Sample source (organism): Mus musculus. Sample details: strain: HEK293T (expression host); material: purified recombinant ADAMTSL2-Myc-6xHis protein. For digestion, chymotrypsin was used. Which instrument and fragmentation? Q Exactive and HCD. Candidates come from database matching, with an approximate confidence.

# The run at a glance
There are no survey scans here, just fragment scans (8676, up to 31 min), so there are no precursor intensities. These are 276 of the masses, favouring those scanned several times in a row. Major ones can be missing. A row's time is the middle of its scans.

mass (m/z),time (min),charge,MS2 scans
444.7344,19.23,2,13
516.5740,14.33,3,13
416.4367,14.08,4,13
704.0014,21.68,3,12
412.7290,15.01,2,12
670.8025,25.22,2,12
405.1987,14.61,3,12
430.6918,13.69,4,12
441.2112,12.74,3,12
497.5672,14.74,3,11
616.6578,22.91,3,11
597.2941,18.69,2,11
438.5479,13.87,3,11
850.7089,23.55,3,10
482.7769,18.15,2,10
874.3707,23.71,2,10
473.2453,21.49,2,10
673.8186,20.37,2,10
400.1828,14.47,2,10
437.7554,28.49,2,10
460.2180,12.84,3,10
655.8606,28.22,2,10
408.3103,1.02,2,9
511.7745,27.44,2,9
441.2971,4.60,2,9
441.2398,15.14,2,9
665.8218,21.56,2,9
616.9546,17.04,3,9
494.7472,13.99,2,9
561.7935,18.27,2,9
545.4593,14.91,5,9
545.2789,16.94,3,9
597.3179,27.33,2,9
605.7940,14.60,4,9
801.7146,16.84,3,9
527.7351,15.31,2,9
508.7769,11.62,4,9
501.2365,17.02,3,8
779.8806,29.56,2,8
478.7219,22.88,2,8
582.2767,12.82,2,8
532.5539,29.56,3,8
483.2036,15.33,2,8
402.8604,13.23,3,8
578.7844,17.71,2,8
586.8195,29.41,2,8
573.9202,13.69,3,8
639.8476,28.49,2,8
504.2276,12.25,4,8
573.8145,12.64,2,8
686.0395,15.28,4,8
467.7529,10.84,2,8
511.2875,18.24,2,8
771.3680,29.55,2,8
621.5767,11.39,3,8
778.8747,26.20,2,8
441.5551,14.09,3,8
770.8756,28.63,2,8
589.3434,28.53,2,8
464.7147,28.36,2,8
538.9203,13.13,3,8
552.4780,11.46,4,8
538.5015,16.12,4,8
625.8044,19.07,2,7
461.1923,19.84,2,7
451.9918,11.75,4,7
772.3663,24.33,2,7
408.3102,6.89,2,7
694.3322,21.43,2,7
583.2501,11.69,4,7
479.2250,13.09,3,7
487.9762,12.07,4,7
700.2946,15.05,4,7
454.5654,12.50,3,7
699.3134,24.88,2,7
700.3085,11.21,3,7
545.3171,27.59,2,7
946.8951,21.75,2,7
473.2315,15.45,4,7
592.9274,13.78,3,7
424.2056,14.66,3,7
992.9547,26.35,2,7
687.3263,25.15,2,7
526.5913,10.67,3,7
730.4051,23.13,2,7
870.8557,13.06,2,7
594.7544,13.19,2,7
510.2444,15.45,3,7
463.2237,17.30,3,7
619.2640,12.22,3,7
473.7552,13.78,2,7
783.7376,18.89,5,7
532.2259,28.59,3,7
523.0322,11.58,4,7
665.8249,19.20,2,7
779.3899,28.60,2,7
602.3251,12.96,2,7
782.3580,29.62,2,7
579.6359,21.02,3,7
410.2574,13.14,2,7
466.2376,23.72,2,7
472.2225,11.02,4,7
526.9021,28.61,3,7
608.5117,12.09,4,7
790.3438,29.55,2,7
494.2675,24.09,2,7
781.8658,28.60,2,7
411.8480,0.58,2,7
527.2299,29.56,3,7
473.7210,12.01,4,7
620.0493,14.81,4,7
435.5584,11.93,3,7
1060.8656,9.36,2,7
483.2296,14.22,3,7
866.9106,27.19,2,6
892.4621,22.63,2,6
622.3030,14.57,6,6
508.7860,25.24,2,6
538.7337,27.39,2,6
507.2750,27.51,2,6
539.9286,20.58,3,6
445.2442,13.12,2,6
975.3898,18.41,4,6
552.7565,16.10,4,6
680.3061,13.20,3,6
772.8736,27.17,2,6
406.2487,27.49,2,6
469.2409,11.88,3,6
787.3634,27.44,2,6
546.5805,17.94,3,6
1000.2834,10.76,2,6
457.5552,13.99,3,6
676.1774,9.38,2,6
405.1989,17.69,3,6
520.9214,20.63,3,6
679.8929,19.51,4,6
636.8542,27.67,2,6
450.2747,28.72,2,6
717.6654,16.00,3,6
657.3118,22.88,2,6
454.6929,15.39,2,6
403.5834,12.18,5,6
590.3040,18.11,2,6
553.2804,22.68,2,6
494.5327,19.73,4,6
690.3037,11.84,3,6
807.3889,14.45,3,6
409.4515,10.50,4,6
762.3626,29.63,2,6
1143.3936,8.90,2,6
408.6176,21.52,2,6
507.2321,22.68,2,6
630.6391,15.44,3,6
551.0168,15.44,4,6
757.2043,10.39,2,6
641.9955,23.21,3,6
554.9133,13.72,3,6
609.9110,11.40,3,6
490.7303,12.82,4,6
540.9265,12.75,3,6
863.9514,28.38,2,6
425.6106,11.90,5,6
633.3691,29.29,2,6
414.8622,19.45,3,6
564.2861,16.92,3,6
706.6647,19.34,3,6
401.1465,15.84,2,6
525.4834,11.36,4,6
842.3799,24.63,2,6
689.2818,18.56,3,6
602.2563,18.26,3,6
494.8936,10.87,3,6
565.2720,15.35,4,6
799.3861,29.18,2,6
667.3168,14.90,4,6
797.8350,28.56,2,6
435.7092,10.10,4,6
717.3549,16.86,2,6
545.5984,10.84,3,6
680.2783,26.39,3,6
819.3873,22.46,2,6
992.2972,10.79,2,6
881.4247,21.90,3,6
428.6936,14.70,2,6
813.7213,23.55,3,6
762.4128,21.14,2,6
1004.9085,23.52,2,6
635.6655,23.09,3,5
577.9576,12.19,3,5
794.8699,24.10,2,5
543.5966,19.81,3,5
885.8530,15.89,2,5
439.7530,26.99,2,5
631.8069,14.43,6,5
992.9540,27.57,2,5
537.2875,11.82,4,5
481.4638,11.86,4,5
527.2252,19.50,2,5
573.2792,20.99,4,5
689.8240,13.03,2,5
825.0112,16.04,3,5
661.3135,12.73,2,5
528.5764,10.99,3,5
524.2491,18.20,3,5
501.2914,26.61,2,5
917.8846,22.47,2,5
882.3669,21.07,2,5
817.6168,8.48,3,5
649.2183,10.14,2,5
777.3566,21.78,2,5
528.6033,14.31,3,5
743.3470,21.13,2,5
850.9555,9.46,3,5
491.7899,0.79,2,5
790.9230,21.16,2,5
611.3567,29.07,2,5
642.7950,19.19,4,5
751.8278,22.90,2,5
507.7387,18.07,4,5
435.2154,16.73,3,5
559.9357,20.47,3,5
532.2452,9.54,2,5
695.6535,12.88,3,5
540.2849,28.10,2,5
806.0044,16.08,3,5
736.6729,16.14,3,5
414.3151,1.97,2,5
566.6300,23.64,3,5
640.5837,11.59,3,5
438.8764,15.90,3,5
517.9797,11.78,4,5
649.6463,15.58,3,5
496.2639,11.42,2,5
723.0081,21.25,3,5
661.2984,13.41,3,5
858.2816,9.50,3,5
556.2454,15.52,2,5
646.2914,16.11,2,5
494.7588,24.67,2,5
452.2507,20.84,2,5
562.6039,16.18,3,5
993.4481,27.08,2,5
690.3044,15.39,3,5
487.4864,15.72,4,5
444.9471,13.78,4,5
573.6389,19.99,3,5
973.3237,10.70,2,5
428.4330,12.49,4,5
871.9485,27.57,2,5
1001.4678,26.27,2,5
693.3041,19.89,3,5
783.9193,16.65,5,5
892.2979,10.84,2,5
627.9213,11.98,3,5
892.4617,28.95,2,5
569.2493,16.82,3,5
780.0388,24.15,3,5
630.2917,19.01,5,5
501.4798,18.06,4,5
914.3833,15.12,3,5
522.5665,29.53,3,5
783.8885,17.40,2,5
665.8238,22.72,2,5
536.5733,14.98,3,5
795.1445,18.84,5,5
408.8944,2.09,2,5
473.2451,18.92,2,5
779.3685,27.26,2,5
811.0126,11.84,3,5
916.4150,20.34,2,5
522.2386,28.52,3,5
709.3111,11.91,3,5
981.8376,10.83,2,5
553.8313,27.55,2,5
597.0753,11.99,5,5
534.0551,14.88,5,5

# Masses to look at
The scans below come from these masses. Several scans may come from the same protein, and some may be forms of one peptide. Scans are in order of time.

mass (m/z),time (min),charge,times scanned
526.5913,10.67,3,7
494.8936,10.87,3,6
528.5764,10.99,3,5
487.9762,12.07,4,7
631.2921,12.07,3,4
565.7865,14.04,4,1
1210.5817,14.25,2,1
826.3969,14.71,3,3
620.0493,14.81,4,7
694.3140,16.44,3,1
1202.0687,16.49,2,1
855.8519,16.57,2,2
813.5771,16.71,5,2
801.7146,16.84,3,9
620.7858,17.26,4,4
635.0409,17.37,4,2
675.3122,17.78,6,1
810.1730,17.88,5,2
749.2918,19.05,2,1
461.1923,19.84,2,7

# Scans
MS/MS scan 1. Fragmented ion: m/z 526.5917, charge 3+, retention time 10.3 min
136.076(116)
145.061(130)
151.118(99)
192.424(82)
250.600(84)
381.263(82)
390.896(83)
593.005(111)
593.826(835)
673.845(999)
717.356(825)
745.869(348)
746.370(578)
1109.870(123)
Fragment ions: y10++ = 593.826, y11++ = 673.845, y12++ = 717.356, y13++ = 745.869, b2 = 145.061, Imm-Y = 136.076, y13++ iso1 = 746.370
Top hit: SGSC[Carbamidomethyl]GQGRTIRHVY
Confidence: 90%
Source protein: ADAMTS-like protein 2 (Adamtsl2, Q7TSK7)

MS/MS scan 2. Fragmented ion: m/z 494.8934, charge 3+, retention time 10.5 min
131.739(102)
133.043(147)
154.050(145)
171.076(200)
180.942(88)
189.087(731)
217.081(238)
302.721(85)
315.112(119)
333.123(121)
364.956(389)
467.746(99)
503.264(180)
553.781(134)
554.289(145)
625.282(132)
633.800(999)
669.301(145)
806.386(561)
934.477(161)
Fragment ions: y7 = 806.386, y8 = 934.477, y8++ = 467.746, y9++ = 503.264, y10++ = 553.781, y11++ = 633.800, b2 = 217.081, y11-NH3++ = 625.282, a2 = 189.087, int(C[Carbamidomethyl]TA-H2O) = 315.112, int(C[Carbamidomethyl]TA) = 333.123, Imm-C(cam) = 133.043
Top hit: SEC[Carbamidomethyl]TAKC[Carbamidomethyl]GERSVV
Confidence: 90%
Source protein: ADAMTS-like protein 2 (Adamtsl2, Q7TSK7)

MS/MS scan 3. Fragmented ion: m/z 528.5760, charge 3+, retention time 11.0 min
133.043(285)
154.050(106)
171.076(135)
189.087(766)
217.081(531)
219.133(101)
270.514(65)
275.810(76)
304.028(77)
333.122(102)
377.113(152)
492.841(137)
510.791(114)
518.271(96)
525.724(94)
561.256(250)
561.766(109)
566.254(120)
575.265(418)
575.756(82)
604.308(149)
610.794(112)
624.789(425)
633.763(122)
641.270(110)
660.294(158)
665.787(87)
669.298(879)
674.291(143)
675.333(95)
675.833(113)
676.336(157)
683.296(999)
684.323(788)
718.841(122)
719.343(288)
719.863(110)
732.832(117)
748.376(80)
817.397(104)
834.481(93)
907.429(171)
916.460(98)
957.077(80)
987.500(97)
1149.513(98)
Against scan 2, the neutral mass is about 101.05 Da heavier. Recurring here: that scan's b2. Shifted by that mass, divided by the ion's charge: that scan's y7 to 907.429 (y8 here), y8++ to 518.271 (y9++ here), y10++ to 604.308 (y11++ here), y11++ to 684.323 (y12++ here).
Fragment ions: y2 = 219.133, y8 = 907.429, y9++ = 518.271, y11++ = 604.308, y12++ = 684.323, b2 = 217.081, b3 = 377.113, b11++ = 633.763, b12++ = 683.296, b13++ = 732.832, b12-H2O++ = 674.291, a2 = 189.087, int(C[Carbamidomethyl]TA) = 333.122, Imm-C(cam) = 133.043
Top hit: SEC[Carbamidomethyl]TAKC[Carbamidomethyl]GERSVVT
Confidence: 99%
Source protein: ADAMTS-like protein 2 (Adamtsl2, Q7TSK7)

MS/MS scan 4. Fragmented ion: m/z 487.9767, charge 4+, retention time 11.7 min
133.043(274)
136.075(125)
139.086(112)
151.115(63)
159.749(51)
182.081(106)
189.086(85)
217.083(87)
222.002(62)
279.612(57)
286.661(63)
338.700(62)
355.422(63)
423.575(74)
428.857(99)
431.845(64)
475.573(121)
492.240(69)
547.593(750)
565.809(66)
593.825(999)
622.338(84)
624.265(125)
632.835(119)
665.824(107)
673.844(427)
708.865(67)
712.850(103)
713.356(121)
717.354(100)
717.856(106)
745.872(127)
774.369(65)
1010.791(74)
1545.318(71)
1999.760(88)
Fragment ions: y1 = 182.081, y10++ = 593.825, y11++ = 673.844, y12++ = 717.354, y13++ = 745.872, Imm-C(cam) = 133.043, Imm-Y = 136.075, y12++ iso1 = 717.856
Top hit: [Carbamidomethyl]-GPC[Carbamidomethyl]SGSC[Carbamidomethyl]GQGRTIRHVY
Confidence: 35%
Source protein: ADAMTS-like protein 2 (Adamtsl2, Q7TSK7), if the peptide is right

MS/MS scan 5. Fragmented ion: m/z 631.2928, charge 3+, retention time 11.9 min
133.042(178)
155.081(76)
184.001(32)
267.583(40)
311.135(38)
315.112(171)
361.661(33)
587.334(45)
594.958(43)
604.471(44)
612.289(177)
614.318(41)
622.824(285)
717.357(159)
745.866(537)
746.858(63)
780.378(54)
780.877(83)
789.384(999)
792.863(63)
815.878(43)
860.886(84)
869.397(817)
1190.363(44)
Fragment ions: y12++ = 717.357, y13++ = 745.866, y14++ = 789.384, y15++ = 869.397, y16+++ = 612.289, b2 = 155.081, b3 = 315.112, y14-H2O++ = 780.378, y14-NH3++ = 780.877, y15-NH3++ = 860.886, Imm-C(cam) = 133.042
Top hit: GPC[Carbamidomethyl]SGSC[Carbamidomethyl]GQGRTIRHVY
Confidence: 90%
Source protein: ADAMTS-like protein 2 (Adamtsl2, Q7TSK7)

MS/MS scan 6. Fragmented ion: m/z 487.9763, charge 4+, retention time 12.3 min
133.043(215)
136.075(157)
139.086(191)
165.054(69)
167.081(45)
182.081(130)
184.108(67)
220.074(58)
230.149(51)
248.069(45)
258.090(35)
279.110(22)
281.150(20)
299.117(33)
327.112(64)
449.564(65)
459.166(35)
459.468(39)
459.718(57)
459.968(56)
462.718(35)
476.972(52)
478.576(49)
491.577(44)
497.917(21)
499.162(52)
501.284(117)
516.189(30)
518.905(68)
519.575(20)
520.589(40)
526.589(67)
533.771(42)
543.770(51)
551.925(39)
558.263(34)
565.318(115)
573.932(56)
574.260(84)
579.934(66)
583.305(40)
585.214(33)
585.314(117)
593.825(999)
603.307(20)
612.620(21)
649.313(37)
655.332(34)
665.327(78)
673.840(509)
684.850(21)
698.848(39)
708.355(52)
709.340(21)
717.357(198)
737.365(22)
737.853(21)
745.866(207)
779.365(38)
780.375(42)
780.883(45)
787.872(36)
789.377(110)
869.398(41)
Relative to scan 5, this peptide measures about 57.02 Da heavier. Recurring here: scan 5's y12++, y13++, y14++ and y15++.
Fragment ions: y1 = 182.081, y2 = 281.150, y8++ = 501.284, y9++ = 565.318, y10++ = 593.825, y11++ = 673.840, y11+++ = 449.564, y12++ = 717.357, y12+++ = 478.576, y13++ = 745.866, y14++ = 789.377, y14+++ = 526.589, y15++ = 869.398, y15+++ = 579.934, y16++++ = 459.468, b4 = 459.166, b5 = 516.189, y10-NH3++ = 585.314, y11-NH3++ = 665.327, y12-H2O++ = 708.355, y14-H2O++ = 780.375, b6-H2O = 585.214, a2 = 184.108, int(C[Carbamidomethyl]S-CO) = 220.074, int(C[Carbamidomethyl]S) = 248.069, int(PC[Carbamidomethyl]) = 258.090, Imm-C(cam) = 133.043, Imm-Y = 136.075, y16++++ iso1 = 459.718, y16++++ iso2 = 459.968, y14-H2O++ iso1 = 780.883
Top hit: [Carbamidomethyl]-GPC[Carbamidomethyl]SGSC[Carbamidomethyl]GQGRTIRHVY
Confidence: 70%
Source protein: ADAMTS-like protein 2 (Adamtsl2, Q7TSK7), if the peptide is right

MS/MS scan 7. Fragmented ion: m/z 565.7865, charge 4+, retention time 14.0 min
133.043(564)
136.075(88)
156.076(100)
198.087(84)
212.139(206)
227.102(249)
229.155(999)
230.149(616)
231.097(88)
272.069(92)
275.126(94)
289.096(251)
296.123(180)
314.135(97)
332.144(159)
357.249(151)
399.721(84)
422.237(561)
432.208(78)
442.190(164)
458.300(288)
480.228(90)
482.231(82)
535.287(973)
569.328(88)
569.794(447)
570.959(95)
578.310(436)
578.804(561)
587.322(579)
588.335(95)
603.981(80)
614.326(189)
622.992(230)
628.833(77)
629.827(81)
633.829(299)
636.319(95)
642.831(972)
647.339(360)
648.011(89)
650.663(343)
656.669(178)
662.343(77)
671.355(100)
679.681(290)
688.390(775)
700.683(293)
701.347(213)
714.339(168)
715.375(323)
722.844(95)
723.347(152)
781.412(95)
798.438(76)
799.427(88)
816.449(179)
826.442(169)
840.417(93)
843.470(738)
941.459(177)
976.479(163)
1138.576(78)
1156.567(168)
Fragment ions: y2 = 229.155, y3 = 357.249, y4 = 458.300, y6 = 688.390, y7 = 816.449, y8 = 976.479, b2 = 230.149, b4 = 432.208, b8 = 843.470, b8++ = 422.237, b10++ = 535.287, b11++ = 578.804, b12++ = 642.831, b13++ = 722.844, b13+++ = 482.231, y5-H2O = 569.328, y6-NH3 = 671.355, y7-H2O = 798.438, y7-NH3 = 799.427, y7-H2O++ = 399.721, y8-NH3++ = 480.228, b2-H2O = 212.139, b8-NH3 = 826.442, b11-H2O = 1138.576, b11-H2O++ = 569.794, b12-H2O++ = 633.829, b13-NH3++ = 714.339, int(PE) = 227.102, int(TE) = 231.097, int(QC[Carbamidomethyl]) = 289.096, int(PES-H2O) = 296.123, int(PES) = 314.135, int(TET) = 332.144, int(PESQ) = 442.190, Imm-C(cam) = 133.043, b13++ iso1 = 723.347
Top hit: KTSDGRVVPESQC[Carbamidomethyl]QTETKPL
Confidence: 99%
Source protein: ADAMTS-like protein 2 (Adamtsl2, Q7TSK7)

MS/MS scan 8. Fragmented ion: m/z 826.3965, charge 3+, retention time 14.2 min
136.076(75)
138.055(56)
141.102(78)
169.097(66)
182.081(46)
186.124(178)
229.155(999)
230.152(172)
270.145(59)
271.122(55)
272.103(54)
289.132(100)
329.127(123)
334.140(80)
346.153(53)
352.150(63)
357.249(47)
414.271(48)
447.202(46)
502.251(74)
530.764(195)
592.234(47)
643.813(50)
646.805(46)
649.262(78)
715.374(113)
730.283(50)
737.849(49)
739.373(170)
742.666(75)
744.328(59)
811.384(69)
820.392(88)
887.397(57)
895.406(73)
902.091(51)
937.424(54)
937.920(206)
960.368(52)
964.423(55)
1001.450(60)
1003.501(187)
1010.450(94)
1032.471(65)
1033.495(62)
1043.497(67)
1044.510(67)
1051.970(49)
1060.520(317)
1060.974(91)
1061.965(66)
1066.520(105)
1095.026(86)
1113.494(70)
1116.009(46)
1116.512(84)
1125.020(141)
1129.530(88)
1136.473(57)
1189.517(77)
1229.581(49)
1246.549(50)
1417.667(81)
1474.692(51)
Fragment ions: y2 = 229.155, y3 = 357.249, y12 = 1417.667, y19++ = 1066.520, b2 = 346.153, b3 = 447.202, b5 = 649.262, b9 = 1060.520, b9++ = 530.764, b11++ = 643.813, b15++ = 895.406, b17++ = 1010.450, b18++ = 1060.974, b19++ = 1125.020, b2-NH3 = 329.127, b9-NH3 = 1043.497, b17-H2O++ = 1001.450, b18-H2O++ = 1051.970, b19-H2O++ = 1116.009, b19-NH3++ = 1116.512, precursor-H2O+++ = 820.392, int(TK) = 230.152, int(PESQC[Carbamidomethyl]Q) = 730.283, b9-NH3 iso1 = 1044.510
Top hit: C[Carbamidomethyl]K[Carbamidomethyl]TSDGRVVPESQC[Carbamidomethyl]QTETKPL
Confidence: 40%
Other candidates: [Carbamidomethyl]-C[Carbamidomethyl]KTSDGRVVPESQC[Carbamidomethyl]QTETKPL 20%; C[Carbamidomethyl]KTSD[Carbamidomethyl]GRVVPESQC[Carbamidomethyl]QTETKPL 5%
Source protein: ADAMTS-like protein 2 (Adamtsl2, Q7TSK7), if the peptide is right

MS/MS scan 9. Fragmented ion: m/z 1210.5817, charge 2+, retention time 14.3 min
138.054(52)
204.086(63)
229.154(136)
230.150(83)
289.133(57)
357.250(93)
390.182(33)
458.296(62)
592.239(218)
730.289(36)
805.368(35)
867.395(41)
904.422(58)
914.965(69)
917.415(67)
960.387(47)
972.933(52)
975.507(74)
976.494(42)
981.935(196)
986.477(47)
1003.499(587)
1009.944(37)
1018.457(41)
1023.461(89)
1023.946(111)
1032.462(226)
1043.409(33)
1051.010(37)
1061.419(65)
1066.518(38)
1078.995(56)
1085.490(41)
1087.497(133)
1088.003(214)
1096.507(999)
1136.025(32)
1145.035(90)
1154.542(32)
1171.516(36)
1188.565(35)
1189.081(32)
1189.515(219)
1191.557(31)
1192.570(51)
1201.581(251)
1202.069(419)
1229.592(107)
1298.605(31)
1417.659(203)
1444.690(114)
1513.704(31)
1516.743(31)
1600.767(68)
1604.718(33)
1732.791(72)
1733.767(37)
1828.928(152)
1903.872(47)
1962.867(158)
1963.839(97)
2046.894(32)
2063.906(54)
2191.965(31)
Against scan 7, this peptide measures about 160.03 Da heavier. Recurring here: that scan's y2, y3 and y4. Moved by the same mass: that scan's b2 to 390.182 (b3 here), b4 to 592.239 (b5 here), b8 to 1003.499 (b9 here).
Fragment ions: y2 = 229.154, y3 = 357.250, y4 = 458.296, y10 = 1191.557, y12 = 1417.659, y13 = 1516.743, y16 = 1828.928, y16++ = 914.965, y19++ = 1066.518, b2 = 289.133, b3 = 390.182, b5 = 592.239, b7 = 805.368, b8 = 904.422, b9 = 1003.499, b11 = 1229.592, b13 = 1444.690, b14 = 1604.718, b15 = 1732.791, b16++ = 917.415, b17 = 1962.867, b17++ = 981.935, b18 = 2063.906, b18++ = 1032.462, b19++ = 1096.507, b20++ = 1145.035, y9-NH3 = 1087.497, b9-NH3 = 986.477, b12-H2O = 1298.605, b17-H2O++ = 972.933, b18-NH3 = 2046.894, b18-H2O++ = 1023.461, b18-NH3++ = 1023.946, b19-NH3++ = 1088.003, b20-H2O++ = 1136.025, a9 = 975.507, precursor-H2O++ = 1201.581, precursor-NH3++ = 1202.069, int(KT) = 230.150
Top hit: C[Carbamidomethyl]KTSDGRVVPESQC[Carbamidomethyl]QTETKPL
Confidence: 99%
Source protein: ADAMTS-like protein 2 (Adamtsl2, Q7TSK7)

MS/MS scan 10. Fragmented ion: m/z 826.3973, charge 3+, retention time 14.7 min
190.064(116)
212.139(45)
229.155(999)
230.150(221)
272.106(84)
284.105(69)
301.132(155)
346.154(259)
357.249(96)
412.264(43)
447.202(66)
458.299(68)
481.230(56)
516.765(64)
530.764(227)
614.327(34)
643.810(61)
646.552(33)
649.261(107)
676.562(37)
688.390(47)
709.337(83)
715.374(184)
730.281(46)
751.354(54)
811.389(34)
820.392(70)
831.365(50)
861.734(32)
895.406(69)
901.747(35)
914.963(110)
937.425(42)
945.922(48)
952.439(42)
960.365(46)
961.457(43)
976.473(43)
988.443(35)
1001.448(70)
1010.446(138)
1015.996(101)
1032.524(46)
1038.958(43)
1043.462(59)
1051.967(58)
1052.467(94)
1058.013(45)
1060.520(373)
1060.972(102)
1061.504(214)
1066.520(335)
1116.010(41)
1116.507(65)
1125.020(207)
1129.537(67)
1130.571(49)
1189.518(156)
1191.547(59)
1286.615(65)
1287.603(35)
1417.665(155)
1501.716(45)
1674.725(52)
Compared with scan 9, the neutral mass is about 57.02 Da heavier. Shared peaks include scan 9's y2, y3, y4, y12, y16++ and y19++. Shifted by that mass: that scan's b2 to 346.154, b3 to 447.202, b5 to 649.261, b8 to 961.457, b9 to 1060.520.
Fragment ions: y2 = 229.155, y3 = 357.249, y4 = 458.299, y6 = 688.390, y8 = 976.473, y12 = 1417.665, y12++ = 709.337, y16++ = 914.963, y18++ = 1015.996, y19++ = 1066.520, b2 = 346.154, b3 = 447.202, b5 = 649.261, b8 = 961.457, b8++ = 481.230, b9 = 1060.520, b9++ = 530.764, b11 = 1286.615, b11++ = 643.810, b13 = 1501.716, b13++ = 751.354, b14++ = 831.365, b15++ = 895.406, b16++ = 945.922, b17++ = 1010.446, b18++ = 1060.972, b19++ = 1125.020, y19-NH3++ = 1058.013, b17-H2O++ = 1001.448, b18-H2O++ = 1051.967, b18-NH3++ = 1052.467, b19-H2O++ = 1116.010, b19-NH3++ = 1116.507, a9 = 1032.524, precursor-H2O+++ = 820.392, int(TK-H2O) = 212.139, int(TK) = 230.150, int(GRVV) = 412.264, int(PESQC[Carbamidomethyl]Q) = 730.281
Top hit: C[Carbamidomethyl]K[Carbamidomethyl]TSDGRVVPESQC[Carbamidomethyl]QTETKPL
Confidence: 60%
Other candidates: [Carbamidomethyl]-C[Carbamidomethyl]KTSDGRVVPESQC[Carbamidomethyl]QTETKPL 25%
Source protein: ADAMTS-like protein 2 (Adamtsl2, Q7TSK7)

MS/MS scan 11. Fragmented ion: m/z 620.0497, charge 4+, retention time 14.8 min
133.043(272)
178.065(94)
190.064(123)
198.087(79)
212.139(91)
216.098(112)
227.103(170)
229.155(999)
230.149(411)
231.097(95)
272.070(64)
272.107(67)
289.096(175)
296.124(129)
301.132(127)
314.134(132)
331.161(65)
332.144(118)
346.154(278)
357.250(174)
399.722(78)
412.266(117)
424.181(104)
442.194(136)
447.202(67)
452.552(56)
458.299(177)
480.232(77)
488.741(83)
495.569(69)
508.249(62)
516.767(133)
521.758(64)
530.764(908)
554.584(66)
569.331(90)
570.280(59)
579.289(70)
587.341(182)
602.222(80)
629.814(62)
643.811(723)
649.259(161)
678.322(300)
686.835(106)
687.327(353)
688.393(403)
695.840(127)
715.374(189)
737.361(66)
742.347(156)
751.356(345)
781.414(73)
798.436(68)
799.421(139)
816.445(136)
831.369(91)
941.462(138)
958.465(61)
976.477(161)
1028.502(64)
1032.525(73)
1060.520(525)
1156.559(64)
Against scan 9, this peptide measures about 57.02 Da heavier. The peaks in common include that scan's y2, y3 and y4. Shifted by that mass: scan 9's b2 to 346.154, b3 to 447.202, b5 to 649.259, b9 to 1060.520.
Fragment ions: y2 = 229.155, y3 = 357.250, y4 = 458.299, y5 = 587.341, y6 = 688.393, y7 = 816.445, y8 = 976.477, y8++ = 488.741, b2 = 346.154, b3 = 447.202, b5 = 649.259, b9 = 1060.520, b9++ = 530.764, b10++ = 579.289, b11++ = 643.811, b12++ = 687.327, b13++ = 751.356, b14++ = 831.369, b14+++ = 554.584, y5-H2O = 569.331, y7-H2O = 798.436, y7-NH3 = 799.421, y7-H2O++ = 399.722, y8-H2O = 958.465, y8-NH3++ = 480.232, b9-H2O++ = 521.758, b10-H2O++ = 570.280, b12-H2O++ = 678.322, b13-H2O++ = 742.347, a1 = 190.064, a9 = 1032.525, int(SQ-H2O) = 198.087, int(KT-H2O) = 212.139, int(SQ) = 216.098, int(PE) = 227.103, int(KT) = 230.149, int(TE) = 231.097, int(QC[Carbamidomethyl]) = 289.096, int(PES-H2O) = 296.124, int(PES) = 314.134, int(TET) = 332.144, int(GRVV) = 412.266, int(PESQ) = 442.194, int(PESQC[Carbamidomethyl]) = 602.222, Imm-C(cam) = 133.043
Top hit: [Carbamidomethyl]-C[Carbamidomethyl]KTSDGRVVPESQC[Carbamidomethyl]QTETKPL
Confidence: 60%
Other candidates: C[Carbamidomethyl]K[Carbamidomethyl]TSDGRVVPESQC[Carbamidomethyl]QTETKPL 25%
Source protein: ADAMTS-like protein 2 (Adamtsl2, Q7TSK7)

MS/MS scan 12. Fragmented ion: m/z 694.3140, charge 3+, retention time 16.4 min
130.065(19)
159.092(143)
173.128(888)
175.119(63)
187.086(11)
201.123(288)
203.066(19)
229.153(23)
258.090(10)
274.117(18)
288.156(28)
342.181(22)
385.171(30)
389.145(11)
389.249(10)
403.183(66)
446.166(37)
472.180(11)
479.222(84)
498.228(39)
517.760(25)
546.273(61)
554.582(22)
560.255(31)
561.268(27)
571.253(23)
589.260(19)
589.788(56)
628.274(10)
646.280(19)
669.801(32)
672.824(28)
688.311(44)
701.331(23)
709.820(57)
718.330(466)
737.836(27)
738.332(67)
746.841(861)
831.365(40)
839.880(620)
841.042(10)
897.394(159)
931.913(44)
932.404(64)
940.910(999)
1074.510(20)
Fragment ions: y1 = 175.119, y3 = 389.249, y9++ = 517.760, y10++ = 546.273, y11++ = 589.788, y12++ = 669.801, y13++ = 718.330, y14++ = 746.841, y15++ = 839.880, y16++ = 897.394, y17++ = 940.910, b2 = 201.123, b3 = 288.156, b4 = 403.183, b5 = 589.260, b6 = 646.280, y10-NH3 = 1074.510, y13-NH3++ = 709.820, y14-H2O++ = 737.836, y14-NH3++ = 738.332, y15-NH3++ = 831.365, y17-NH3++ = 932.404, b4-H2O = 385.171, b5-H2O = 571.253, b6-H2O = 628.274, a2 = 173.128, a5 = 561.268, precursor-H2O+++ = 688.311, int(SD) = 203.066, int(PC[Carbamidomethyl]) = 258.090, int(SDW) = 389.145, int(SDWG) = 446.166, Imm-W = 159.092
Top hit: TVSDWGPC[Carbamidomethyl]SGSC[Carbamidomethyl]GQGRTIR
Confidence: 99%
Source protein: ADAMTS-like protein 2 (Adamtsl2, Q7TSK7)

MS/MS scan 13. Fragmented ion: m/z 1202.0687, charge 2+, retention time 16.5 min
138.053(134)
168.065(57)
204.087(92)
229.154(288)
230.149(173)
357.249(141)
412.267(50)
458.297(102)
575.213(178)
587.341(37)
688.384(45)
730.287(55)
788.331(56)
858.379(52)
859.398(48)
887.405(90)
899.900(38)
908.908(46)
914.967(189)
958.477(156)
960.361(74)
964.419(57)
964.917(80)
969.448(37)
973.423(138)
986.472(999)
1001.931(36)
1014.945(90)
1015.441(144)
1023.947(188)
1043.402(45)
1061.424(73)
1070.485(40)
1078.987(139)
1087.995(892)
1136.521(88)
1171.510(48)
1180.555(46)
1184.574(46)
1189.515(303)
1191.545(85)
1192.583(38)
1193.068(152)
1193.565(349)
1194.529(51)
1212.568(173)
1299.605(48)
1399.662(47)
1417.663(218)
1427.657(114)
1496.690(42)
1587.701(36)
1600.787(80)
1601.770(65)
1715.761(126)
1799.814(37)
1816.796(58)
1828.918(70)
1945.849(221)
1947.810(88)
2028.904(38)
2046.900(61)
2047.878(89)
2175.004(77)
Against scan 9, the neutral mass is about 17.03 Da lighter. Shared peaks include that scan's y2, y3, y4, y12, y16 and y16++. Moved by the same mass: that scan's b5 to 575.213, b7 to 788.331, b8 to 887.405, b9 to 986.472, b11 to 1212.568.
Fragment ions: y2 = 229.154, y3 = 357.249, y4 = 458.297, y5 = 587.341, y6 = 688.384, y12 = 1417.663, y16 = 1828.918, y16++ = 914.967, b5 = 575.213, b7 = 788.331, b8 = 887.405, b9 = 986.472, b11 = 1212.568, b12 = 1299.605, b13 = 1427.657, b14 = 1587.701, b15 = 1715.761, b15++ = 858.379, b16 = 1816.796, b16++ = 908.908, b17 = 1945.849, b17++ = 973.423, b18 = 2046.900, b18++ = 1023.947, b19++ = 1087.995, b20++ = 1136.521, y12-H2O = 1399.662, b9-NH3 = 969.448, b16-H2O++ = 899.900, b17-H2O++ = 964.419, b17-NH3++ = 964.917, b18-H2O++ = 1014.945, b18-NH3++ = 1015.441, b19-H2O++ = 1078.987, a9 = 958.477, a11 = 1184.574, precursor-H2O++ = 1193.068, precursor-NH3++ = 1193.565, int(KT) = 230.149, int(GRVV) = 412.267, int(PESQC[Carbamidomethyl]Q) = 730.287
Top hit: C[Pyro-carbamidomethyl]KTSDGRVVPESQC[Carbamidomethyl]QTETKPL
Confidence: 70%
Source protein: ADAMTS-like protein 2 (Adamtsl2, Q7TSK7), if the peptide is right

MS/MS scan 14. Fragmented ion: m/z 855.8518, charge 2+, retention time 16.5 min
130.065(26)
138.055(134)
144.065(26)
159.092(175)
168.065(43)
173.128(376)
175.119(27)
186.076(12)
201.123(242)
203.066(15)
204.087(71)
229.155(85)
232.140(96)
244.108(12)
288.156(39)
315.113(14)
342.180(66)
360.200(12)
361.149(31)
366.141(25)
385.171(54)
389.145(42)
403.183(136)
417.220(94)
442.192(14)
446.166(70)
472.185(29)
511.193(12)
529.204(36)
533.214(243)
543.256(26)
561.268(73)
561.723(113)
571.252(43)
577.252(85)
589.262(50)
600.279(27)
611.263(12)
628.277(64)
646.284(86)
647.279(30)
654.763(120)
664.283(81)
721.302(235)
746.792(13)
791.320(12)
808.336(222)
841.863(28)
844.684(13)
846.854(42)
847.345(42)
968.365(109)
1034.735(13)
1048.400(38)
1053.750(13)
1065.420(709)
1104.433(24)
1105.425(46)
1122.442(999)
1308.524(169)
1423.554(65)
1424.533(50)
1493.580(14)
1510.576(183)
Relative to scan 12, this peptide measures about 370.23 Da lighter. The peaks in common include scan 12's b2, b3, b4, b5, b6 and y1. Shifted by that mass, divided by the ion's charge: scan 12's y13++ to 533.214 (y10++ here), y14++ to 561.723 (y11++ here), y15++ to 654.763 (y12++ here).
Fragment ions: y1 = 175.119, y2 = 232.140, y3 = 360.200, y4 = 417.220, y5 = 577.252, y6 = 664.283, y7 = 721.302, y8 = 808.336, y9 = 968.365, y10 = 1065.420, y10++ = 533.214, y11 = 1122.442, y11++ = 561.723, y12 = 1308.524, y12++ = 654.763, y13 = 1423.554, y14 = 1510.576, b2 = 201.123, b3 = 288.156, b4 = 403.183, b5 = 589.262, b6 = 646.284, y10-NH3 = 1048.400, y11-H2O = 1104.433, y14-H2O++ = 746.792, b4-H2O = 385.171, b5-H2O = 571.252, b6-H2O = 628.277, a2 = 173.128, a5 = 561.268, precursor-H2O++ = 846.854, precursor-NH3++ = 847.345, int(SD) = 203.066, int(WG) = 244.108, int(GPC[Carbamidomethyl]) = 315.113, int(SDW) = 389.145, int(SDWG) = 446.166, Imm-W = 159.092
Top hit: TVSDWGPC[Carbamidomethyl]SGSC[Carbamidomethyl]GQGR
Confidence: 99%
Source protein: ADAMTS-like protein 2 (Adamtsl2, Q7TSK7)

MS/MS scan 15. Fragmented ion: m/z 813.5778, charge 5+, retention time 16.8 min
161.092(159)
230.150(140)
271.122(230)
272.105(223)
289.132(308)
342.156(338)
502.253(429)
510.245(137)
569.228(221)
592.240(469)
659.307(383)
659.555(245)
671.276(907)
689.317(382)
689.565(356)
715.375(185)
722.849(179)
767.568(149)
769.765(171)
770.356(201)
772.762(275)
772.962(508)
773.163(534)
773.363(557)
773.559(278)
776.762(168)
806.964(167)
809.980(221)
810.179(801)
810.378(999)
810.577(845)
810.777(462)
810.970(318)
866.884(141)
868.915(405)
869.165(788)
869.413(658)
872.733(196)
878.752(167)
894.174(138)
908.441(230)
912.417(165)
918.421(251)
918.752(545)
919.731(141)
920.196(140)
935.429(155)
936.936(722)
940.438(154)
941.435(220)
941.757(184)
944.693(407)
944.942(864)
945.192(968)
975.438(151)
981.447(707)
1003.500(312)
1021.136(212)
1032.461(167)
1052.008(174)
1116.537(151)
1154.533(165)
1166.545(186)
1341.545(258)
Against scan 9, this peptide measures about 1643.70 Da heavier. The peaks in common include scan 9's b2, b5, b9 and b18++.
Fragment ions: y2 = 342.156, y4 = 510.245, y7 = 912.417, y11 = 1341.545, y11++ = 671.276, y16++ = 936.936, y20++ = 1166.545, y26+++ = 1021.136, b2 = 289.132, b5 = 592.240, b9 = 1003.500, b9++ = 502.253, b13++ = 722.849, b15++ = 866.884, b18++ = 1032.461, b24+++ = 908.441, b2-H2O = 271.122, b2-NH3 = 272.105, precursor-H2O^5 = 809.980, precursor-NH3^5 = 810.179, precursor-NH3^5 iso1 = 810.378, precursor-NH3^5 iso2 = 810.577, precursor-NH3^5 iso3 = 810.777
Top hit: C[Carbamidomethyl]KTSDGRVVPESQC[Carbamidomethyl]QTETKPLAIHPC[Carbamidomethyl]GDKNC[Carbamidomethyl]PAHW
Confidence: 90%
Source protein: ADAMTS-like protein 2 (Adamtsl2, Q7TSK7)

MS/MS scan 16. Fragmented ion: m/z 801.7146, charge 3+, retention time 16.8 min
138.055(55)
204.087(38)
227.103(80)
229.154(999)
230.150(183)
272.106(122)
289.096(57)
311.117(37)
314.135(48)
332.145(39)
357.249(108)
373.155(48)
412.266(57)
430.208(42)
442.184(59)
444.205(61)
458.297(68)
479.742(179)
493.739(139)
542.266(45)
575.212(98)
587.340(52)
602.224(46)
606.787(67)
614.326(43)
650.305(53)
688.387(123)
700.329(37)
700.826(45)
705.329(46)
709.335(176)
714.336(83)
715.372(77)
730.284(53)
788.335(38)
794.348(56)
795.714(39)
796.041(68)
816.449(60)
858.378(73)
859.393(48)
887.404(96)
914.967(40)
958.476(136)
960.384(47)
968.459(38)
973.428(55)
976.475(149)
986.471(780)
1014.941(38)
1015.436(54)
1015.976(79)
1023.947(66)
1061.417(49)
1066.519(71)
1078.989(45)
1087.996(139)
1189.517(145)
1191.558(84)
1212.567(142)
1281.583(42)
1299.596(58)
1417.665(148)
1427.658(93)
Against scan 9, this peptide measures about 17.03 Da lighter. Shared peaks include that scan's y2, y3, y4, y10, y12, y16++ and y19++. Moved by the same mass: scan 9's b2 to 272.106, b3 to 373.155, b5 to 575.212, b7 to 788.335, b8 to 887.404.
Fragment ions: y2 = 229.154, y3 = 357.249, y4 = 458.297, y5 = 587.340, y6 = 688.387, y7 = 816.449, y8 = 976.475, y10 = 1191.558, y12 = 1417.665, y12++ = 709.335, y16++ = 914.967, y19++ = 1066.519, b2 = 272.106, b3 = 373.155, b5 = 575.212, b7 = 788.335, b8 = 887.404, b8++ = 444.205, b9 = 986.471, b9++ = 493.739, b10++ = 542.266, b11 = 1212.567, b11++ = 606.787, b12 = 1299.596, b12++ = 650.305, b13 = 1427.658, b13++ = 714.336, b14++ = 794.348, b15++ = 858.378, b17++ = 973.428, b18++ = 1023.947, b19++ = 1087.996, y8-H2O++ = 479.742, y12-H2O++ = 700.329, y12-NH3++ = 700.826, b9-H2O = 968.459, b12-H2O = 1281.583, b13-H2O++ = 705.329, b18-H2O++ = 1014.941, b18-NH3++ = 1015.436, b19-H2O++ = 1078.989, a9 = 958.476, precursor-H2O+++ = 795.714, precursor-NH3+++ = 796.041, int(PE) = 227.103, int(KT) = 230.150, int(QC[Carbamidomethyl]) = 289.096, int(PES) = 314.135, int(TET) = 332.145, int(GRVV) = 412.266, int(PESQC[Carbamidomethyl]) = 602.224, int(PESQC[Carbamidomethyl]Q) = 730.284
Top hit: C[Pyro-carbamidomethyl]KTSDGRVVPESQC[Carbamidomethyl]QTETKPL
Confidence: 75%
Source protein: ADAMTS-like protein 2 (Adamtsl2, Q7TSK7), if the peptide is right

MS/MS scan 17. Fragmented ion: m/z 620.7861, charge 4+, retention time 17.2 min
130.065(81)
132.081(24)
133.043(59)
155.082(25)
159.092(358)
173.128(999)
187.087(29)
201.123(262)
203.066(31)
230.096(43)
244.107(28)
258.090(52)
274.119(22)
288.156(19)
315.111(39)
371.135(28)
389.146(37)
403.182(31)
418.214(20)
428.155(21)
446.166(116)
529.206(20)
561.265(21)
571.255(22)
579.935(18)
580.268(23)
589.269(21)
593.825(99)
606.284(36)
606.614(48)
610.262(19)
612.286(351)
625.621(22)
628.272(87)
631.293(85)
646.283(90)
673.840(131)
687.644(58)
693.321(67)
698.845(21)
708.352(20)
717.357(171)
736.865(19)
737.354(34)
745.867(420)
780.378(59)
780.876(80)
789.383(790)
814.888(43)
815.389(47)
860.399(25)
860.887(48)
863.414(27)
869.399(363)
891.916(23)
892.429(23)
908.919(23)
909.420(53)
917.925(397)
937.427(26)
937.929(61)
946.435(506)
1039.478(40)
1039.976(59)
Against scan 12, this peptide measures about 399.20 Da heavier. Recurring here: scan 12's b2, b3, b4 and b6. Shifted by that mass, divided by the ion's charge: that scan's y9++ to 717.357 (y12++ here), y10++ to 745.867 (y13++ here), y11++ to 789.383 (y14++ here), y12++ to 869.399 (y15++ here), y13++ to 917.925 (y16++ here).
Fragment ions: y10++ = 593.825, y11++ = 673.840, y12++ = 717.357, y13++ = 745.867, y14++ = 789.383, y15++ = 869.399, y15+++ = 579.935, y16++ = 917.925, y16+++ = 612.286, y17++ = 946.435, y17+++ = 631.293, y18++ = 1039.478, y18+++ = 693.321, b2 = 201.123, b3 = 288.156, b4 = 403.182, b6 = 646.283, y12-H2O++ = 708.352, y13-H2O++ = 736.865, y13-NH3++ = 737.354, y14-H2O++ = 780.378, y14-NH3++ = 780.876, y15-H2O++ = 860.399, y15-NH3++ = 860.887, y16-H2O++ = 908.919, y16-NH3++ = 909.420, y17-H2O++ = 937.427, y17-NH3++ = 937.929, b5-H2O = 571.255, b6-H2O = 628.272, a2 = 173.128, int(GP) = 155.082, int(SD) = 203.066, int(PC[Carbamidomethyl]-CO) = 230.096, int(WG) = 244.107, int(PC[Carbamidomethyl]) = 258.090, int(GPC[Carbamidomethyl]) = 315.111, int(SDW-H2O) = 371.135, int(SDW) = 389.146, int(SDWG) = 446.166, Imm-C(cam) = 133.043, Imm-W = 159.092, y15+++ iso1 = 580.268, y18++ iso1 = 1039.976
Top hit: TVSDWGPC[Carbamidomethyl]SGSC[Carbamidomethyl]GQGRTIRHVY
Confidence: 99%
Source protein: ADAMTS-like protein 2 (Adamtsl2, Q7TSK7)

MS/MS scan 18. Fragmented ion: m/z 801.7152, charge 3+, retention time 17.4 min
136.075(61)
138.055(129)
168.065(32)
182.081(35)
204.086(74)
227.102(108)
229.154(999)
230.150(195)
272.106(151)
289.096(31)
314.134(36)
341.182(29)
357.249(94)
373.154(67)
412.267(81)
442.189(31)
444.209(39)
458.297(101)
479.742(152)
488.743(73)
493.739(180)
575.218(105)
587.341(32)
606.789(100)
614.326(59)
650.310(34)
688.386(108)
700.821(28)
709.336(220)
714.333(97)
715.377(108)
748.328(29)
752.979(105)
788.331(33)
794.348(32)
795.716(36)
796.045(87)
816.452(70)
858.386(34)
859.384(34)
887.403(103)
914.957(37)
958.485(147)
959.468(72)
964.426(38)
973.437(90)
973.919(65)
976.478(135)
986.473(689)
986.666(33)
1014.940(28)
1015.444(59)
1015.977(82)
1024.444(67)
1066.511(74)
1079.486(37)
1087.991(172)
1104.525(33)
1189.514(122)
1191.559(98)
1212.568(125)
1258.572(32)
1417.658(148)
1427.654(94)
Relative to scan 9, this peptide measures about 17.03 Da lighter. The peaks in common include scan 9's y2, y3, y4, y10, y12, y16++ and y19++. Moved by the same mass: scan 9's b2 to 272.106, b3 to 373.154, b5 to 575.218, b7 to 788.331, b8 to 887.403.
Fragment ions: y2 = 229.154, y3 = 357.249, y4 = 458.297, y5 = 587.341, y6 = 688.386, y7 = 816.452, y8 = 976.478, y8++ = 488.743, y9 = 1104.525, y10 = 1191.559, y12 = 1417.658, y12++ = 709.336, y16++ = 914.957, y19++ = 1066.511, b2 = 272.106, b3 = 373.154, b5 = 575.218, b7 = 788.331, b8 = 887.403, b8++ = 444.209, b9 = 986.473, b9++ = 493.739, b11 = 1212.568, b11++ = 606.789, b12++ = 650.310, b13 = 1427.654, b13++ = 714.333, b14++ = 794.348, b15++ = 858.386, b19++ = 1087.991, y8-H2O++ = 479.742, y12-NH3++ = 700.821, b17-H2O++ = 964.426, b18-H2O++ = 1014.940, b18-NH3++ = 1015.444, b19-NH3++ = 1079.486, precursor-H2O+++ = 795.716, precursor-NH3+++ = 796.045, int(PE) = 227.102, int(KT) = 230.150, int(QC[Carbamidomethyl]) = 289.096, int(PES) = 314.134, int(GRVV) = 412.267
Top hit: C[Pyro-carbamidomethyl]KTSDGRVVPESQC[Carbamidomethyl]QTETKPL
Confidence: 75%
Source protein: ADAMTS-like protein 2 (Adamtsl2, Q7TSK7), if the peptide is right

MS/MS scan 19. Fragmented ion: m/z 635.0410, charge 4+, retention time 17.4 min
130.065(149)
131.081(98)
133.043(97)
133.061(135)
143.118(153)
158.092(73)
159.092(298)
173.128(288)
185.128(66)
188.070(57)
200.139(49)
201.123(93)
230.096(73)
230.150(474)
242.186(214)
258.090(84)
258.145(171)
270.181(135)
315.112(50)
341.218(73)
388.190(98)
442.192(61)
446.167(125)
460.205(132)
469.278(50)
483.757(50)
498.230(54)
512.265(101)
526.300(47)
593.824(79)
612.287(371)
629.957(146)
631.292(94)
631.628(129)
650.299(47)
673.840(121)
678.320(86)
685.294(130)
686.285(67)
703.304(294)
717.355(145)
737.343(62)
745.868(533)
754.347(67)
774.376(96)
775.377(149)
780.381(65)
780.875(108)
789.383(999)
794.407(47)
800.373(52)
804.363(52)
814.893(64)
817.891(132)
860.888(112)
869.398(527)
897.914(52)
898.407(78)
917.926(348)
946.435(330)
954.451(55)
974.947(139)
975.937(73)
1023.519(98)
Fragment ions: y10++ = 593.824, y11++ = 673.840, y12++ = 717.355, y13++ = 745.868, y14++ = 789.383, y15++ = 869.398, y16++ = 917.926, y16+++ = 612.287, y17++ = 946.435, y17+++ = 631.292, b2 = 258.145, b4 = 460.205, b6 = 703.304, y14-H2O++ = 780.381, y14-NH3++ = 780.875, y15-NH3++ = 860.888, b4-H2O = 442.192, b6-H2O = 685.294, a1 = 131.081, a2 = 230.150, int(PC[Carbamidomethyl]-CO) = 230.096, int(PC[Carbamidomethyl]) = 258.090, int(GPC[Carbamidomethyl]) = 315.112, int(SDWG) = 446.167, Imm-C(cam) = 133.043, Imm-W = 159.092, y17+++ iso1 = 631.628
Top hit: [Carbamidomethyl]-TVSDWGPC[Carbamidomethyl]SGSC[Carbamidomethyl]GQGRTIRHVY
Confidence: 35%
Source protein: ADAMTS-like protein 2 (Adamtsl2, Q7TSK7), if the peptide is right

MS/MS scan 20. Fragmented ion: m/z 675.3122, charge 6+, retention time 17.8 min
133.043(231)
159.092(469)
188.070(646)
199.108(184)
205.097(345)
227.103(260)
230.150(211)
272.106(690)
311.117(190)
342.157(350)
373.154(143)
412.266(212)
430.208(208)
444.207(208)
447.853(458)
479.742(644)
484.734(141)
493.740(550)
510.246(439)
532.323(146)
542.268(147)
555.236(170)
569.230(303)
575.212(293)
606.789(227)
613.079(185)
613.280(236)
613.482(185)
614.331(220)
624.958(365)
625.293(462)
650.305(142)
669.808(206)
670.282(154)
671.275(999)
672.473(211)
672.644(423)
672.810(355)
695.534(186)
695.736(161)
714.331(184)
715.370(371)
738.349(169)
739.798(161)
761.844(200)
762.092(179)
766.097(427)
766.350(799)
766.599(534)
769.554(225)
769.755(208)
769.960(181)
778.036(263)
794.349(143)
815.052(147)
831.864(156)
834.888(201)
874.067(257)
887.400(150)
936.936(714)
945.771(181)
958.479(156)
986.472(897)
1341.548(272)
Against scan 15, this peptide measures about 17.02 Da lighter. Shared peaks include that scan's y2, y4, y11, y11++ and y16++. Shifted by that mass, divided by the ion's charge: scan 15's b2 to 272.106, b5 to 575.212, b9 to 986.472, b9++ to 493.740, b13++ to 714.331.
Fragment ions: y1 = 205.097, y2 = 342.157, y4 = 510.246, y5 = 670.282, y11 = 1341.548, y11++ = 671.275, y11+++ = 447.853, y12++ = 739.798, y14++ = 831.864, y16++ = 936.936, y16+++ = 624.958, y20+++ = 778.036, y22+++ = 874.067, y24+++ = 945.771, b2 = 272.106, b3 = 373.154, b5 = 575.212, b8 = 887.400, b8++ = 444.207, b9 = 986.472, b9++ = 493.740, b10++ = 542.268, b11++ = 606.789, b12++ = 650.305, b13++ = 714.331, b14++ = 794.349, b9-H2O++ = 484.734, a9 = 958.479, precursor-NH3^6 = 672.473, int(PE-CO) = 199.108, int(PE) = 227.103, int(KT) = 230.150, int(GRVV) = 412.266, int(PLAIH) = 532.323, Imm-C(cam) = 133.043, Imm-W = 159.092, y16+++ iso1 = 625.293, precursor-NH3^6 iso1 = 672.644, precursor-NH3^6 iso2 = 672.810
Top hit: C[Pyro-carbamidomethyl]KTSDGRVVPESQC[Carbamidomethyl]QTETKPLAIHPC[Carbamidomethyl]GDKNC[Carbamidomethyl]PAHW
Confidence: 75%
Source protein: ADAMTS-like protein 2 (Adamtsl2, Q7TSK7), if the peptide is right

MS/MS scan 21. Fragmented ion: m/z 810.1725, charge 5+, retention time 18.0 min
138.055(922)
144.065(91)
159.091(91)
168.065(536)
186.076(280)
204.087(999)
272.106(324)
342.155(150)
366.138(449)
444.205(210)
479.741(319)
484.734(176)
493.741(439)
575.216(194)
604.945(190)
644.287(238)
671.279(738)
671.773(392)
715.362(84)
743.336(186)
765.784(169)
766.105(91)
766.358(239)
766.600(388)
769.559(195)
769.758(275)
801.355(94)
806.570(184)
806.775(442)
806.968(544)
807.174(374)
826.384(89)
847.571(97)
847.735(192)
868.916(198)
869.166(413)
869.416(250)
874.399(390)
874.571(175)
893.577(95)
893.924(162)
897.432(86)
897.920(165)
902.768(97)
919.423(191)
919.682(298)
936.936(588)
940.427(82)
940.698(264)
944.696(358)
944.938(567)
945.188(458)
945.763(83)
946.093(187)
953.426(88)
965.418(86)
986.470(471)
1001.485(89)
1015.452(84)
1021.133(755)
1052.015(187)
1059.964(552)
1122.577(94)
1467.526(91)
Fragment ions: y2 = 342.155, y11++ = 671.279, y16++ = 936.936, y24+++ = 945.763, y26+++ = 1021.133, b2 = 272.106, b5 = 575.216, b8++ = 444.205, b9 = 986.470, b9++ = 493.741, b24+++ = 902.768, b9-H2O++ = 484.734, precursor-H2O^5 = 806.570, precursor-NH3^5 = 806.775, Imm-W = 159.091, precursor-NH3^5 iso1 = 806.968, precursor-NH3^5 iso2 = 807.174, y24+++ iso1 = 946.093
Top hit: C[Pyro-carbamidomethyl]KTSDGRVVPESQC[Carbamidomethyl]QTETKPLAIHPC[Carbamidomethyl]GDKNC[Carbamidomethyl]PAHW
Confidence: 40%
Source protein: ADAMTS-like protein 2 (Adamtsl2, Q7TSK7), if the peptide is right

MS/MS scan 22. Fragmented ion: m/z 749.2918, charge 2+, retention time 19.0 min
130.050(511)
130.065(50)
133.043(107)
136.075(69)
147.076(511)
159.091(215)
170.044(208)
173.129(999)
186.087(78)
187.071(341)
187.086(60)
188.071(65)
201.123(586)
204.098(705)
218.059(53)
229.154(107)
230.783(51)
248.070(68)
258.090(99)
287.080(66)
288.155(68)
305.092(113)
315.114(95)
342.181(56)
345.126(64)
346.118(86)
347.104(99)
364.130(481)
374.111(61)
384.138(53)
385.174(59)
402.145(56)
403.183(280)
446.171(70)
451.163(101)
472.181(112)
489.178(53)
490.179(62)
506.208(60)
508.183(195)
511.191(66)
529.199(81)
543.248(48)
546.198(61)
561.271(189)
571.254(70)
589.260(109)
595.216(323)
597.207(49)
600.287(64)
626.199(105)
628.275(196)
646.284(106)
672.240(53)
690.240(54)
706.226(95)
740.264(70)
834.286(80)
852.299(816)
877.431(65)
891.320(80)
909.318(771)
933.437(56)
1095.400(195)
Against scan 14, this peptide measures about 213.12 Da lighter. Recurring here: that scan's b2, b3, b4, b5 and b6. Moved by the same mass: scan 14's y3 to 147.076 (y1 here), y4 to 204.098 (y2 here), y5 to 364.130 (y3 here), y6 to 451.163 (y4 here), y7 to 508.183 (y5 here).
Fragment ions: y1 = 147.076, y2 = 204.098, y3 = 364.130, y4 = 451.163, y5 = 508.183, y6 = 595.216, y8 = 852.299, y9 = 909.318, y10 = 1095.400, b2 = 201.123, b3 = 288.155, b4 = 403.183, b5 = 589.260, b6 = 646.284, y1-NH3 = 130.050, y2-H2O = 186.087, y2-NH3 = 187.071, y3-H2O = 346.118, y3-NH3 = 347.104, y8-H2O = 834.286, b4-H2O = 385.174, b5-H2O = 571.254, b6-H2O = 628.275, a2 = 173.129, a5 = 561.271, int(C[Carbamidomethyl]G) = 218.059, int(C[Carbamidomethyl]S) = 248.070, int(PC[Carbamidomethyl]) = 258.090, int(C[Carbamidomethyl]SG-H2O) = 287.080, int(C[Carbamidomethyl]SG) = 305.092, int(GPC[Carbamidomethyl]) = 315.114, int(PC[Carbamidomethyl]S) = 345.126, int(GPC[Carbamidomethyl]S) = 402.145, int(SDWG) = 446.171, int(PC[Carbamidomethyl]SGS) = 489.178, Imm-C(cam) = 133.043, Imm-W = 159.091
Top hit: TVSDWGPC[Carbamidomethyl]SGSC[Carbamidomethyl]GQ
Confidence: 99%
Source protein: ADAMTS-like protein 2 (Adamtsl2, Q7TSK7)

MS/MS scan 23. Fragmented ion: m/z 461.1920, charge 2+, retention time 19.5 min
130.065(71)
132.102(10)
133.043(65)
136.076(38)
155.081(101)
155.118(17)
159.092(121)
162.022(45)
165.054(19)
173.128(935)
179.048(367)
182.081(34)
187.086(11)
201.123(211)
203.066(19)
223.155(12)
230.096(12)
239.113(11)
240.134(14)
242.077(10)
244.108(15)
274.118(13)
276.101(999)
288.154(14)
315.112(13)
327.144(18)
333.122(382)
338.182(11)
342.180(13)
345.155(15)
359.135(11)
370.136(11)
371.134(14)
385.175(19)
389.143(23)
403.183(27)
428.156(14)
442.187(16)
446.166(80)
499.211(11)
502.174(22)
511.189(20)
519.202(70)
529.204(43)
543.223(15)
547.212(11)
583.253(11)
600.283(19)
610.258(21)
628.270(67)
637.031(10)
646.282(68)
Against scan 22, the neutral mass is about 576.20 Da lighter. The peaks in common include scan 22's b2, b3, b4 and b6. Shifted by that mass: scan 22's y8 to 276.101 (y2 here), y9 to 333.122 (y3 here), y10 to 519.202 (y4 here).
Fragment ions: y1 = 179.048, y2 = 276.101, y3 = 333.122, y4 = 519.202, b2 = 201.123, b3 = 288.154, b4 = 403.183, b6 = 646.282, y3-H2O = 315.112, b4-H2O = 385.175, b6-H2O = 628.270, a2 = 173.128, int(GP) = 155.081, int(SD) = 203.066, int(WG) = 244.108, int(DWG) = 359.135, int(SDW-H2O) = 371.134, int(SDW) = 389.143, int(SDWG) = 446.166, Imm-C(cam) = 133.043, Imm-W = 159.092
Top hit: TVSDWGPC[Carbamidomethyl]
Confidence: 99%
Source protein: ADAMTS-like protein 2 (Adamtsl2, Q7TSK7)

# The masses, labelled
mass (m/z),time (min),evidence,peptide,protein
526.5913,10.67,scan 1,SGSC[Carbamidomethyl]GQGRTIRHVY,Adamtsl2
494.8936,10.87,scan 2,SEC[Carbamidomethyl]TAKC[Carbamidomethyl]GERSVV,Adamtsl2
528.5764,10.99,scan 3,SEC[Carbamidomethyl]TAKC[Carbamidomethyl]GERSVVT,Adamtsl2
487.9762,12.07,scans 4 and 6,[Carbamidomethyl]-GPC[Carbamidomethyl]SGSC[Carbamidomethyl]GQGRTIRHVY (uncertain),"Adamtsl2, if the peptide is right"
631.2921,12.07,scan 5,GPC[Carbamidomethyl]SGSC[Carbamidomethyl]GQGRTIRHVY,Adamtsl2
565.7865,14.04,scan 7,KTSDGRVVPESQC[Carbamidomethyl]QTETKPL,Adamtsl2
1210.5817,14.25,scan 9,C[Carbamidomethyl]KTSDGRVVPESQC[Carbamidomethyl]QTETKPL,Adamtsl2
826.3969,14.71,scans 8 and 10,C[Carbamidomethyl]K[Carbamidomethyl]TSDGRVVPESQC[Carbamidomethyl]QTETKPL (site uncertain),Adamtsl2
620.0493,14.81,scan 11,[Carbamidomethyl]-C[Carbamidomethyl]KTSDGRVVPESQC[Carbamidomethyl]QTETKPL (site uncertain),Adamtsl2
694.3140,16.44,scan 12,TVSDWGPC[Carbamidomethyl]SGSC[Carbamidomethyl]GQGRTIR,Adamtsl2
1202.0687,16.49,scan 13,C[Pyro-carbamidomethyl]KTSDGRVVPESQC[Carbamidomethyl]QTETKPL (uncertain),"Adamtsl2, if the peptide is right"
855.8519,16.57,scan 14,TVSDWGPC[Carbamidomethyl]SGSC[Carbamidomethyl]GQGR,Adamtsl2
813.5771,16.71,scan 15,C[Carbamidomethyl]KTSDGRVVPESQC[Carbamidomethyl]QTETKPLAIHPC[Carbamidomethyl]GDKNC[Carbamidomethyl]PAHW,Adamtsl2
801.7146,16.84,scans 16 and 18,C[Pyro-carbamidomethyl]KTSDGRVVPESQC[Carbamidomethyl]QTETKPL (uncertain),"Adamtsl2, if the peptide is right"
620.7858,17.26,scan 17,TVSDWGPC[Carbamidomethyl]SGSC[Carbamidomethyl]GQGRTIRHVY,Adamtsl2
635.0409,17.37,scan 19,[Carbamidomethyl]-TVSDWGPC[Carbamidomethyl]SGSC[Carbamidomethyl]GQGRTIRHVY (only a guess),"Adamtsl2, if the peptide is right"
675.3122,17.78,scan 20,C[Pyro-carbamidomethyl]KTSDGRVVPESQC[Carbamidomethyl]QTETKPLAIHPC[Carbamidomethyl]GDKNC[Carbamidomethyl]PAHW (uncertain),"Adamtsl2, if the peptide is right"
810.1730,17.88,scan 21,C[Pyro-carbamidomethyl]KTSDGRVVPESQC[Carbamidomethyl]QTETKPLAIHPC[Carbamidomethyl]GDKNC[Carbamidomethyl]PAHW (only a guess),"Adamtsl2, if the peptide is right"
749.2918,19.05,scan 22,TVSDWGPC[Carbamidomethyl]SGSC[Carbamidomethyl]GQ,Adamtsl2
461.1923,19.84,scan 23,TVSDWGPC[Carbamidomethyl],Adamtsl2

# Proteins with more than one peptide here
- Scans 1, 2, 3, 5, 7, 9, 10, 11, 12, 14, 15, 17, 22 and 23: 12 peptides of ADAMTS-like protein 2 (Adamtsl2, Q7TSK7). These scans cover residues 701-714 and 748-804 of its 957 residues. Scans 4, 6, 8, 13, 16, 18, 19, 20 and 21 may belong here too.